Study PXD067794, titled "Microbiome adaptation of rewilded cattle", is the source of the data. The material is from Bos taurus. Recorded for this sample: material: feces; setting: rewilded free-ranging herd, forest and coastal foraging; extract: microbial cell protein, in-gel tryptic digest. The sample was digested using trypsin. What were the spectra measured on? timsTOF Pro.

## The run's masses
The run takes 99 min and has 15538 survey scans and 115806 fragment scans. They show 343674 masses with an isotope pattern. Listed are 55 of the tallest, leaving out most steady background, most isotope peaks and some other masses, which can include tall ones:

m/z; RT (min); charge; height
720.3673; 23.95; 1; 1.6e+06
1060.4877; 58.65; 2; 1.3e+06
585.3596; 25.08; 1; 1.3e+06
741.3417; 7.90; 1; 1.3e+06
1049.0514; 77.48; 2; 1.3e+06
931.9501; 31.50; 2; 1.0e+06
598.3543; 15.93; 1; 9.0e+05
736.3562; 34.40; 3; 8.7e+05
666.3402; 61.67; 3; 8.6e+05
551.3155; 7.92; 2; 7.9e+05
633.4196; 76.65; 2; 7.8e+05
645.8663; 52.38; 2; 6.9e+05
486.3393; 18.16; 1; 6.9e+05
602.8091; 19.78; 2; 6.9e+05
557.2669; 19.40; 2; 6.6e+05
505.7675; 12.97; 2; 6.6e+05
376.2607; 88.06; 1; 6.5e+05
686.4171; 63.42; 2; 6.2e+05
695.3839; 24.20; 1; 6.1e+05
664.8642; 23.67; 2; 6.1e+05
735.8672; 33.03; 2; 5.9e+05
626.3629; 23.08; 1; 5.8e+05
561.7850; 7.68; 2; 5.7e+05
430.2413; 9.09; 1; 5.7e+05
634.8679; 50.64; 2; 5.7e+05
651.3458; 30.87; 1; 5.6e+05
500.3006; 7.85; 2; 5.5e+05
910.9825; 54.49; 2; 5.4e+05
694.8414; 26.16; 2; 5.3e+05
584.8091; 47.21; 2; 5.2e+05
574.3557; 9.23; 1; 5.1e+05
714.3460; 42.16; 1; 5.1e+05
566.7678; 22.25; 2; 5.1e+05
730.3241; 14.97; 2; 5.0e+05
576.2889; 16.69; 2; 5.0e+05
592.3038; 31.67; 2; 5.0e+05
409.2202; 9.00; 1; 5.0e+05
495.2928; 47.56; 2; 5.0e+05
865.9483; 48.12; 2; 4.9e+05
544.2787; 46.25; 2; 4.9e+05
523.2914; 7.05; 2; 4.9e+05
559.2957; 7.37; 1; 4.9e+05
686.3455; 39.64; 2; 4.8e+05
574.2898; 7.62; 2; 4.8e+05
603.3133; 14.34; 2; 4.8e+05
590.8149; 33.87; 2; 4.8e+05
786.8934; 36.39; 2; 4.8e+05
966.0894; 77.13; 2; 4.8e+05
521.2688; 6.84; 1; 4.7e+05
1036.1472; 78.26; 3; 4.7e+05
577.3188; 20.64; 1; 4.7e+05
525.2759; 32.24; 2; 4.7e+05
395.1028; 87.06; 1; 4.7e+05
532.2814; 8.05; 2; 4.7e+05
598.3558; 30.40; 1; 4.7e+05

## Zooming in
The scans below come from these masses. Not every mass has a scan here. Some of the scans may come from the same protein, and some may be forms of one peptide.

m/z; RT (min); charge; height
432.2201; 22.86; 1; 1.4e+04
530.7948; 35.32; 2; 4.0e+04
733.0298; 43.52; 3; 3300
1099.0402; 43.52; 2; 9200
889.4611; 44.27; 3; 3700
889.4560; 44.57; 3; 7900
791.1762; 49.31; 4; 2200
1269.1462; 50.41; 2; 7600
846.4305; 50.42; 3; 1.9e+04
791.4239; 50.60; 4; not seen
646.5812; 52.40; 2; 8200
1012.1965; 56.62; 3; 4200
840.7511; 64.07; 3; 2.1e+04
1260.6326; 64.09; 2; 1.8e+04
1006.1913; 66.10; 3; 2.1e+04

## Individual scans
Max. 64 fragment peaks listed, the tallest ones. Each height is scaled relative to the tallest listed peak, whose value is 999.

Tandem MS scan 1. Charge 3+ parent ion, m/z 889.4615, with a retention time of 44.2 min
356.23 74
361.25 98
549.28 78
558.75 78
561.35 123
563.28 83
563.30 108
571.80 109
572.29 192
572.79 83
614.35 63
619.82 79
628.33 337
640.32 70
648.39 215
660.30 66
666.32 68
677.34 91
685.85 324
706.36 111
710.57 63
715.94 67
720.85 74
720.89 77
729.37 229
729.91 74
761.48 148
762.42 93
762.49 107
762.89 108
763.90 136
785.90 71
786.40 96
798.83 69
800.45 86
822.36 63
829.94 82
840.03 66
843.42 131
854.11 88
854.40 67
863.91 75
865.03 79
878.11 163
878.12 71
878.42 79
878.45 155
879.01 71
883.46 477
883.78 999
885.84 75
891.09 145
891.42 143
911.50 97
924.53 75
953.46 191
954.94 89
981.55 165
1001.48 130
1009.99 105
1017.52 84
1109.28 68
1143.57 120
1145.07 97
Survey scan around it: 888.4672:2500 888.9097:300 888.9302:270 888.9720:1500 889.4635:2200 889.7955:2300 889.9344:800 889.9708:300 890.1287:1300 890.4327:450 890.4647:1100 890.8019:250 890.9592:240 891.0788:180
Peak labels:
* 361.25 = y3
* 561.35 = y5
* 648.39 = y6
* 761.48 = y7
* 924.53 = y8
* 981.55 = y9
* 762.42 = y14(2+)
* 356.23 = b3
* 1143.57 = b10
* 572.29 = b10(2+)
* 685.85 = b12(2+)
* 729.37 = b13(2+)
* 786.40 = b14(2+)
* 843.42 = b15(2+)
* 953.46 = b17(2+)
* 1009.99 = b18(2+)
* 640.32 = y12-NH3(2+)
* 563.28 = b10-H2O(2+)
* 619.82 = b11-H2O(2+)
* 677.34 = b12-NH3(2+)
* 720.85 = b13-NH3(2+)
* 1001.48 = b18-NH3(2+)
* 1145.07 = b21-NH3(2+)
* 883.46 = precursor-H2O(3+)
* 883.78 = precursor-NH3(3+)
Potential peptides: {"KQVLSNENTQ[Deamidated]LNSNNGYLSTVTIK": 0.25, "KQVLSNEN[Deamidated]TQLNSNNGYLSTVTIK": 0.20, "KQVLSN[Deamidated]ENTQLNSNNGYLSTVTIK": 0.20, "KQ[Deamidated]VLSNENTQLNSNNGYLSTVTIK": 0.15, "none of these": 0.20}

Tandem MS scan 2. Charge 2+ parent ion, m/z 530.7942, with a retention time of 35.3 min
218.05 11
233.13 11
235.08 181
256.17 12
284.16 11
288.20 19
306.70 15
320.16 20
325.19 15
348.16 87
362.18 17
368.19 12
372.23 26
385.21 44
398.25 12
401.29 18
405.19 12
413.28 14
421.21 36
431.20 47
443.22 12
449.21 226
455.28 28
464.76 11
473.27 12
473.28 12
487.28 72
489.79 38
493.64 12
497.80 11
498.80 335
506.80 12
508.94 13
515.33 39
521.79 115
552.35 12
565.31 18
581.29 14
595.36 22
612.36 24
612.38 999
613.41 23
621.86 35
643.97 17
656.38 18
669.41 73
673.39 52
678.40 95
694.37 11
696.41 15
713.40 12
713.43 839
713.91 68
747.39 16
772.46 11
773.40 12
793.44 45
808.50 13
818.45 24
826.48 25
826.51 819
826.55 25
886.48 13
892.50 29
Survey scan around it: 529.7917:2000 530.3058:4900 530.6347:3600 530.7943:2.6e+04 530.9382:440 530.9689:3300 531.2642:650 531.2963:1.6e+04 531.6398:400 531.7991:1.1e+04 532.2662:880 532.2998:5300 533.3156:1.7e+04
Peak labels:
* 288.20 = y2
* 401.29 = y3
* 515.33 = y4
* 612.38 = y5
* 306.70 = y5(2+)
* 713.43 = y6
* 826.51 = y7
* 487.28 = y8(2+)
* 235.08 = b2
* 348.16 = b3
* 449.21 = b4
* 773.40 = b7
* 886.48 = b8
* 595.36 = y5-NH3
* 696.41 = y6-NH3
* 808.50 = y7-H2O
* 455.28 = y8-CH4SO(2+)
* 284.16 = b3-CH4SO
* 385.21 = b4-CH4SO
* 431.20 = b4-H2O
* 320.16 = a3
* 421.21 = a4
* 498.80 = precursor-CH4SO(2+)
* 521.79 = precursor-H2O(2+)
* 325.19 = internal PNI
* 362.18 = internal M[Oxidation]IT
Potential peptides: {"SM[Oxidation]ITPNILR": 0.99}

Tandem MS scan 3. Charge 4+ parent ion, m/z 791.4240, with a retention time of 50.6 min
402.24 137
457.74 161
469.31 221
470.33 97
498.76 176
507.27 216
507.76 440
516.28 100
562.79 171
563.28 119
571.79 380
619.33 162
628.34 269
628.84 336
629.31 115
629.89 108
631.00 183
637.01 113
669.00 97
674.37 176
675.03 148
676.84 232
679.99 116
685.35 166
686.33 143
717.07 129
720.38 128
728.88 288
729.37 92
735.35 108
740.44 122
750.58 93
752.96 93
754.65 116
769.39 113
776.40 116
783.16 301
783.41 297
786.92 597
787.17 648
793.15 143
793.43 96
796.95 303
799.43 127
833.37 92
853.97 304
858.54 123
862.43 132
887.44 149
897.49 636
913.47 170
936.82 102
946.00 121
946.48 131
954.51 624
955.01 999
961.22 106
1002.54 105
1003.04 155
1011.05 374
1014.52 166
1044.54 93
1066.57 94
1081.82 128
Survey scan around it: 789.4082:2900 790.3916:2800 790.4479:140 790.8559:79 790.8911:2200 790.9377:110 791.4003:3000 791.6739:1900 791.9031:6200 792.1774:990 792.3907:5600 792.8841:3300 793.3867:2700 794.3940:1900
Peak labels:
* 402.24 = y4
* 796.95 = y15(2+)
* 853.97 = y16(2+)
* 897.49 = y17(2+)
* 954.51 = y18(2+)
* 1011.05 = y19(2+)
* 674.37 = y19(3+)
* 469.31 = b4
* 799.43 = b7
* 913.47 = b8
* 1014.52 = b9
* 507.76 = b9(2+)
* 571.79 = b10(2+)
* 628.34 = b11(2+)
* 685.35 = b12(2+)
* 728.88 = b13(2+)
* 946.00 = y18-NH3(2+)
* 1002.54 = y19-NH3(2+)
* 1066.57 = y20-NH3(2+)
* 498.76 = b9-H2O(2+)
* 562.79 = b10-H2O(2+)
* 563.28 = b10-NH3(2+)
* 619.33 = b11-H2O(2+)
* 676.84 = b12-NH3(2+)
* 786.92 = precursor-H2O(4+)
* 787.17 = precursor-NH3(4+)
* 628.84 = b11(2+) 13C
* 955.01 = y18(2+) 13C
* 1003.04 = y19-NH3(2+) 13C
Potential peptides: {"KQVLSNENTQLNSNN[Deamidated]GYLSTVTIKIPASK": 0.45, "none of these": 0.55}

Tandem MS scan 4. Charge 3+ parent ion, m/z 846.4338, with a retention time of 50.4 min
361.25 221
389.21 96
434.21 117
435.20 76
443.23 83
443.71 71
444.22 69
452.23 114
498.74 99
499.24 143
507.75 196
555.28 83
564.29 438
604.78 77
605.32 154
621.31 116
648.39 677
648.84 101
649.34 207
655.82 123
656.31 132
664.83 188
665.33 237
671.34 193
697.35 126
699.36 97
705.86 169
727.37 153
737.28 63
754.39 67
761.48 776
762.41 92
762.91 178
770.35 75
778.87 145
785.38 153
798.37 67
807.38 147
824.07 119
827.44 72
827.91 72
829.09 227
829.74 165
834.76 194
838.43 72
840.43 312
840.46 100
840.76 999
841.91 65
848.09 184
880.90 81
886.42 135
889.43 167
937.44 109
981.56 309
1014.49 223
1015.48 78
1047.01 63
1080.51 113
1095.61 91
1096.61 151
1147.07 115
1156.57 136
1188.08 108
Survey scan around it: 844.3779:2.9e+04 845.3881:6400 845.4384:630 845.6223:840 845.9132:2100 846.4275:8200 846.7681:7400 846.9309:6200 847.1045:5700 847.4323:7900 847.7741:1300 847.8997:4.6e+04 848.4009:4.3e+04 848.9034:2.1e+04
Peak labels:
* 361.25 = y3
* 648.39 = y6
* 761.48 = y7
* 981.56 = y9
* 1095.61 = y10
* 605.32 = y11(2+)
* 648.84 = y12(2+)
* 705.86 = y13(2+)
* 762.41 = y14(2+)
* 671.34 = b6
* 785.38 = b7
* 886.42 = b8
* 1014.49 = b9
* 697.35 = y13-NH3(2+)
* 1047.01 = y19-NH3(2+)
* 1147.07 = y21-NH3(2+)
* 840.43 = precursor-H2O(3+)
* 840.76 = precursor-NH3(3+)
* 443.23 = internal QLNS
Potential peptides: {"QVLSNENTQLNSNNGYLSTVTIK": 0.99}

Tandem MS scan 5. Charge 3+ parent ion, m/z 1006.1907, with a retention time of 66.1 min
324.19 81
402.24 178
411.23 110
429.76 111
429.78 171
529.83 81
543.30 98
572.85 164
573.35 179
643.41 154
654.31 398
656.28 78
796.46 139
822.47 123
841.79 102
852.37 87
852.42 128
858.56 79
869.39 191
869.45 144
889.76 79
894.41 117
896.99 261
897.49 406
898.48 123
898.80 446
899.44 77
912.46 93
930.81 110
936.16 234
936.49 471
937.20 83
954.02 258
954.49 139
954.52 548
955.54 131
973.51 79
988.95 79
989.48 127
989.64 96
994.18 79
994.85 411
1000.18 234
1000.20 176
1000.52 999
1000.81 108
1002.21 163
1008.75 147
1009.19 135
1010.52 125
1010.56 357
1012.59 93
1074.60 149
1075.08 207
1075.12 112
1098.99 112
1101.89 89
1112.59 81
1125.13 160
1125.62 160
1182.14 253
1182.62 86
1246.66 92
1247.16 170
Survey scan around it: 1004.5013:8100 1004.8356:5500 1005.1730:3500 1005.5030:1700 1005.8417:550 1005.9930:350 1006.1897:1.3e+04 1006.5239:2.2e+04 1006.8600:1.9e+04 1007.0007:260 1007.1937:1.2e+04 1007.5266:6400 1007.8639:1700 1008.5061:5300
Peak labels:
* 402.24 = y4
* 643.41 = y6
* 572.85 = y11(2+)
* 796.46 = y15(2+)
* 896.99 = y17(2+)
* 954.02 = y18(2+)
* 1010.56 = y19(2+)
* 1074.60 = y20(2+)
* 1182.14 = y22(2+)
* 1246.66 = y23(2+)
* 936.16 = y26(3+)
* 324.19 = b3
* 411.23 = b4
* 654.31 = b6
* 869.39 = b8
* 852.37 = b8-NH3
* 1000.18 = precursor-H2O(3+)
* 1000.52 = precursor-NH3(3+)
* 573.35 = y11(2+) 13C
* 897.49 = y17(2+) 13C
* 936.49 = y26(3+) 13C
* 954.52 = y18(2+) 13C
* 1247.16 = y23(2+) 13C
Potential peptides: {"[Gln->pyro-Glu]-QVLSNENTQLNSNNGYLSTVTIKIPASK": 0.90}

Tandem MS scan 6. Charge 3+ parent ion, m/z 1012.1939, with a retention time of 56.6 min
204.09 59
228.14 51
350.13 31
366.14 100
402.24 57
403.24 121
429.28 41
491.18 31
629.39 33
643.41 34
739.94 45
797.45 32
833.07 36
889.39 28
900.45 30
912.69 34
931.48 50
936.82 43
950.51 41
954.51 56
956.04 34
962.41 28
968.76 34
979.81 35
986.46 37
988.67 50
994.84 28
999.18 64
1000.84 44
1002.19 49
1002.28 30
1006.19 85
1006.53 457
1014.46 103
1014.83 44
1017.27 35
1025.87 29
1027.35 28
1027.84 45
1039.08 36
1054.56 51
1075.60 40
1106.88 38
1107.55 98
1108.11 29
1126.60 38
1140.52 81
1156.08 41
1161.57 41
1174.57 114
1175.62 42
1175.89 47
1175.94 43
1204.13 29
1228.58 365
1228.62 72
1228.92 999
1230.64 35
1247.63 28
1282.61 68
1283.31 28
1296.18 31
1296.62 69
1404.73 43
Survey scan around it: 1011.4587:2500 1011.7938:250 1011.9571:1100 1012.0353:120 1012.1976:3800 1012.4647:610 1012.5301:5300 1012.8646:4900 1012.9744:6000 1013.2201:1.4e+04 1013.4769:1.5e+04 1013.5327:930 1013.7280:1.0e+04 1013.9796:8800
Peak labels:
* 402.24 = y4
* 643.41 = y6
* 429.28 = y8(2+)
* 629.39 = y12(2+)
* 954.51 = y18(2+)
* 1006.19 = precursor-H2O(3+)
* 1006.53 = precursor-NH3(3+)
Potential peptides: {"QVLSNENTQLNSNN[Deamidated]GYLSTVTIKIPASK": 0.35, "QVLSNENTQLNSN[Deamidated]NGYLSTVTIKIPASK": 0.05, "QVLSNENTQLN[Deamidated]SNNGYLSTVTIKIPASK": 0.05, "none of these": 0.55}

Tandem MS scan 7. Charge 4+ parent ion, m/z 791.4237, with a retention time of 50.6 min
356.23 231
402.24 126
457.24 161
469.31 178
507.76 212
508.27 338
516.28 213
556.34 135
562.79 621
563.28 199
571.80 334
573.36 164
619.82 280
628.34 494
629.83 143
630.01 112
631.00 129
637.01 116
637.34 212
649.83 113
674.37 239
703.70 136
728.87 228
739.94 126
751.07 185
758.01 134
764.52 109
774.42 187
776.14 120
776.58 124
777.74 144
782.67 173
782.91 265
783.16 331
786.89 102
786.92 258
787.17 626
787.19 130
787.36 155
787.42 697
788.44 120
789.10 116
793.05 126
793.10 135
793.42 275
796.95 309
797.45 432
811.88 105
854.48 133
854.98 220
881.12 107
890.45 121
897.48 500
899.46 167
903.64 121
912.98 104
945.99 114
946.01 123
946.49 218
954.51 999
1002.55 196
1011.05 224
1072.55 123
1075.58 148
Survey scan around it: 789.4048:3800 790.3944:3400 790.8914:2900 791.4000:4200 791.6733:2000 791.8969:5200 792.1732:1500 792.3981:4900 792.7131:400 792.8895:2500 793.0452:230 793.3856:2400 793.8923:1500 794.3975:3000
Peak labels:
* 402.24 = y4
* 796.95 = y15(2+)
* 897.48 = y17(2+)
* 954.51 = y18(2+)
* 1011.05 = y19(2+)
* 674.37 = y19(3+)
* 356.23 = b3
* 469.31 = b4
* 556.34 = b5
* 457.24 = b8(2+)
* 507.76 = b9(2+)
* 571.80 = b10(2+)
* 628.34 = b11(2+)
* 728.87 = b13(2+)
* 788.44 = y15-NH3(2+)
* 945.99 = y18-NH3(2+)
* 1002.55 = y19-NH3(2+)
* 562.79 = b10-H2O(2+)
* 563.28 = b10-NH3(2+)
* 619.82 = b11-NH3(2+)
* 786.92 = precursor-H2O(4+)
* 787.17 = precursor-NH3(4+)
* 787.42 = precursor-NH3(4+) 13C
* 797.45 = y15(2+) 13C
* 946.49 = y18-NH3(2+) 13C
Potential peptides: {"KQVLSNENTQLNSNN[Deamidated]GYLSTVTIKIPASK": 0.55, "none of these": 0.45}

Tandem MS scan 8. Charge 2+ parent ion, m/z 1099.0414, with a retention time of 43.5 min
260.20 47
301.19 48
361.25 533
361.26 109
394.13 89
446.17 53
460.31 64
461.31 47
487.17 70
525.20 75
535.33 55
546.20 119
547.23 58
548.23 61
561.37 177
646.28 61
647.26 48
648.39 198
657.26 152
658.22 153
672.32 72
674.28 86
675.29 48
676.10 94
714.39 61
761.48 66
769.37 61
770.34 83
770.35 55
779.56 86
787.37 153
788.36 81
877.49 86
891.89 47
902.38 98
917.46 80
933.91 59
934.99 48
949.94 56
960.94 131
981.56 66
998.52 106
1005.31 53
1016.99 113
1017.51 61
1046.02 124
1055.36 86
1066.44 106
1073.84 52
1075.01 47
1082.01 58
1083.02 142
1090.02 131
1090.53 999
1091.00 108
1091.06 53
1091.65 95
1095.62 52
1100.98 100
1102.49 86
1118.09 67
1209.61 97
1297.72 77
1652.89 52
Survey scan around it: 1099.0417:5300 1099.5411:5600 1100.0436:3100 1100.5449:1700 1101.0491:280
Relative to scan 4, this peptide measures about 340.21 Da lighter. Recurring here: that scan's y3, y6, y7, y9 and y10. Moved by the same mass: that scan's b8 to 546.20 (b5 here), b9 to 674.28 (b6 here).
Peak labels:
* 260.20 = y2
* 361.25 = y3
* 460.31 = y4
* 561.37 = y5
* 648.39 = y6
* 761.48 = y7
* 981.56 = y9
* 1095.62 = y10
* 998.52 = y18(2+)
* 546.20 = b5
* 674.28 = b6
* 787.37 = b7
* 1102.49 = b10
* 657.26 = b6-NH3
* 769.37 = b7-H2O
* 770.34 = b7-NH3
* 1090.02 = precursor-H2O(2+)
* 1090.53 = precursor-NH3(2+)
Potential peptides: {"SNENTQLNSNNGYLSTVTIK": 0.99}

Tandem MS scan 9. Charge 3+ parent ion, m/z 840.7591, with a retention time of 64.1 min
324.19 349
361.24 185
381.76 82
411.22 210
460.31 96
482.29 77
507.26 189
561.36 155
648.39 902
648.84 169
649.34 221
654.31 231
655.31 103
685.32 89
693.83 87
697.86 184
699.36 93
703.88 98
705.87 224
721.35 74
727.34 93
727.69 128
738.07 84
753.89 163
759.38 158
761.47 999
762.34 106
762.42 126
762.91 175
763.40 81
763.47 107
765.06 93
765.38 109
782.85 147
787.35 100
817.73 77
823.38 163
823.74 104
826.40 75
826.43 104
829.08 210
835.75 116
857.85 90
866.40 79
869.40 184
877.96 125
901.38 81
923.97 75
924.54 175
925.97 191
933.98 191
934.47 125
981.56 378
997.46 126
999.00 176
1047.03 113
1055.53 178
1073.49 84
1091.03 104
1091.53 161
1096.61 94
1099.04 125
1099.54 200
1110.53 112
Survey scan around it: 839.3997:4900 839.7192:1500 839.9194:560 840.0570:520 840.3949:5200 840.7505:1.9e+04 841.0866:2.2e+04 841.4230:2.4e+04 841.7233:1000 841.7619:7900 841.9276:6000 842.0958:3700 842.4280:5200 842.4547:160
Relative to scan 4, this peptide measures about 17.02 Da lighter. Recurring here: that scan's y3, y6, y7, y9, y12(2+), y13(2+) and y14(2+). Shifted by that mass: that scan's b6 to 654.31, b8 to 869.40, b9 to 997.46.
Peak labels:
* 361.24 = y3
* 460.31 = y4
* 561.36 = y5
* 648.39 = y6
* 761.47 = y7
* 924.54 = y8
* 981.56 = y9
* 648.84 = y12(2+)
* 705.87 = y13(2+)
* 762.42 = y14(2+)
* 826.43 = y15(2+)
* 933.98 = y17(2+)
* 1055.53 = y19(2+)
* 1099.04 = y20(2+)
* 324.19 = b3
* 411.22 = b4
* 654.31 = b6
* 869.40 = b8
* 997.46 = b9
* 1110.53 = b10
* 482.29 = y9-H2O(2+)
* 753.89 = y14-NH3(2+)
* 1047.03 = y19-NH3(2+)
* 507.26 = b5-H2O
* 762.91 = y14(2+) 13C
* 1099.54 = y20(2+) 13C
Potential peptides: {"[Gln->pyro-Glu]-QVLSNENTQLNSNNGYLSTVTIK": 0.99}

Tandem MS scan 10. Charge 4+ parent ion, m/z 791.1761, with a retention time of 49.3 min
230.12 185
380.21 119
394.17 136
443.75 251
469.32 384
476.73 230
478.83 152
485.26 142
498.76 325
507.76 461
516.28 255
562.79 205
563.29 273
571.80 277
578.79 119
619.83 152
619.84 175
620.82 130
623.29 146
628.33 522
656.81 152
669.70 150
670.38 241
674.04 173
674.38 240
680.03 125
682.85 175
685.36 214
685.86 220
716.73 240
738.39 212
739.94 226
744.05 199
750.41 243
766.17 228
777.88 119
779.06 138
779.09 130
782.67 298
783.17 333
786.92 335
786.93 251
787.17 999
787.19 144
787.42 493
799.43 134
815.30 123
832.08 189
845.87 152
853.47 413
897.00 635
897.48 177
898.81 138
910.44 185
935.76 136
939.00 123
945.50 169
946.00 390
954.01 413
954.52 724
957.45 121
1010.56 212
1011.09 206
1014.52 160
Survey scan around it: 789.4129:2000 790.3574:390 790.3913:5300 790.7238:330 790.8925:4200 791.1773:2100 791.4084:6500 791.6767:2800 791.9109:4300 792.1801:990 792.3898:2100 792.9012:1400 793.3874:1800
Compared with scan 5, the neutral mass is about 145.13 Da heavier. Shared peaks include that scan's y17(2+), y18(2+) and y19(2+). Shifted by that mass: that scan's b3 to 469.32 (b4 here), b6 to 799.43 (b7 here), b8 to 1014.52 (b9 here).
Peak labels:
* 853.47 = y16(2+)
* 897.00 = y17(2+)
* 954.01 = y18(2+)
* 1010.56 = y19(2+)
* 674.04 = y19(3+)
* 716.73 = y20(3+)
* 750.41 = y21(3+)
* 469.32 = b4
* 670.38 = b6
* 799.43 = b7
* 1014.52 = b9
* 507.76 = b9(2+)
* 571.80 = b10(2+)
* 628.33 = b11(2+)
* 685.36 = b12(2+)
* 945.50 = y18-NH3(2+)
* 498.76 = b9-H2O(2+)
* 562.79 = b10-H2O(2+)
* 563.29 = b10-NH3(2+)
* 619.83 = b11-NH3(2+)
* 786.92 = precursor-NH3(4+)
* 674.38 = y19(3+) 13C
* 685.86 = b12(2+) 13C
* 787.17 = precursor-NH3(4+) 13C
* 787.42 = precursor-NH3(4+) 13C2
* 954.52 = y18(2+) 13C
Potential peptides: {"KQVLSNENTQLNSNNGYLSTVTIKIPASK": 0.90}

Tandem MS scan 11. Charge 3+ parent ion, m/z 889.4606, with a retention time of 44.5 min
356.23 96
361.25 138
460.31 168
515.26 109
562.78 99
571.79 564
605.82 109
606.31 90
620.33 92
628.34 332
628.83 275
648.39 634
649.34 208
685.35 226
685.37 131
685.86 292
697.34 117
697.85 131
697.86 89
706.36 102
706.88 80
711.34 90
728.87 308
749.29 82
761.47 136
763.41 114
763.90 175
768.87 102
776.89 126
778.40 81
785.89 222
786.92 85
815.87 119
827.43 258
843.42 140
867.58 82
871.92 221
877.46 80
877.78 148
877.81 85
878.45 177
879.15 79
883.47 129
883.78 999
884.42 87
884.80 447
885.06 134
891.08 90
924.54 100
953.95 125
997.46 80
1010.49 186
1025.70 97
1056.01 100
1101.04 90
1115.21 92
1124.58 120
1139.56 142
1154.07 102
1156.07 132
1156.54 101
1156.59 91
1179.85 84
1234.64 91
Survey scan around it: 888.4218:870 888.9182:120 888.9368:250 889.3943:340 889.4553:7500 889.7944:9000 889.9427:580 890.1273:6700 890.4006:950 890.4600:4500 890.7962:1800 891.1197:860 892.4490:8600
Relative to scan 4, this peptide measures about 129.08 Da heavier. Recurring here: that scan's y3, y6 and y7.
Peak labels:
* 361.25 = y3
* 460.31 = y4
* 648.39 = y6
* 761.47 = y7
* 924.54 = y8
* 605.82 = y11(2+)
* 649.34 = y12(2+)
* 706.36 = y13(2+)
* 877.46 = y16(2+)
* 1056.01 = y19(2+)
* 1156.07 = y21(2+)
* 356.23 = b3
* 571.79 = b10(2+)
* 628.34 = b11(2+)
* 685.35 = b12(2+)
* 728.87 = b13(2+)
* 785.89 = b14(2+)
* 843.42 = b15(2+)
* 871.92 = b16(2+)
* 697.34 = y13-H2O(2+)
* 697.85 = y13-NH3(2+)
* 1124.58 = b10-H2O
* 562.78 = b10-H2O(2+)
* 776.89 = b14-H2O(2+)
* 883.47 = precursor-H2O(3+)
* 883.78 = precursor-NH3(3+)
Potential peptides: {"KQVLSNENTQLNSNN[Deamidated]GYLSTVTIK": 0.90, "KQVLSNENTQLNSN[Deamidated]NGYLSTVTIK": 0.05}

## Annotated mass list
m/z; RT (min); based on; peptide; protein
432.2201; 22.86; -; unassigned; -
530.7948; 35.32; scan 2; SM[Oxidation]ITPNILR; C3
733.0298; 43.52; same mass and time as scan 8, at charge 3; SNENTQLNSNNGYLSTVTIK; C3
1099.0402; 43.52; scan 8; SNENTQLNSNNGYLSTVTIK; C3
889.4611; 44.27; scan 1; KQVLSNENTQ[Deamidated]LNSNNGYLSTVTIK (only a guess); C3, if the peptide is right
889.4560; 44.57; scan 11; KQVLSNENTQLNSNN[Deamidated]GYLSTVTIK (site uncertain); C3
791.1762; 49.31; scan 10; KQVLSNENTQLNSNNGYLSTVTIKIPASK; C3
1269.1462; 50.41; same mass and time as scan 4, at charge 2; QVLSNENTQLNSNNGYLSTVTIK; C3
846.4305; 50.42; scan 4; QVLSNENTQLNSNNGYLSTVTIK; C3
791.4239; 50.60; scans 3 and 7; KQVLSNENTQLNSNN[Deamidated]GYLSTVTIKIPASK (uncertain); C3, if the peptide is right
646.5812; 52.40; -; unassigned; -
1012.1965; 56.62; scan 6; QVLSNENTQLNSNN[Deamidated]GYLSTVTIKIPASK (only a guess); C3, if the peptide is right
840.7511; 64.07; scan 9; [Gln->pyro-Glu]-QVLSNENTQLNSNNGYLSTVTIK; C3
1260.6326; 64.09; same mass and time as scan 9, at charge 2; [Gln->pyro-Glu]-QVLSNENTQLNSNNGYLSTVTIK; C3
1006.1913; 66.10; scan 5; [Gln->pyro-Glu]-QVLSNENTQLNSNNGYLSTVTIKIPASK; C3

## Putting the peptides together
- Scans 2, 4, 5, 8, 9, 10 and 11: 6 peptides of Complement C3 (C3, Q2UVX4). These scans cover residues 27-35 and 66-94 of its 1661 residues. Scans 1, 3, 6 and 7 may belong here too.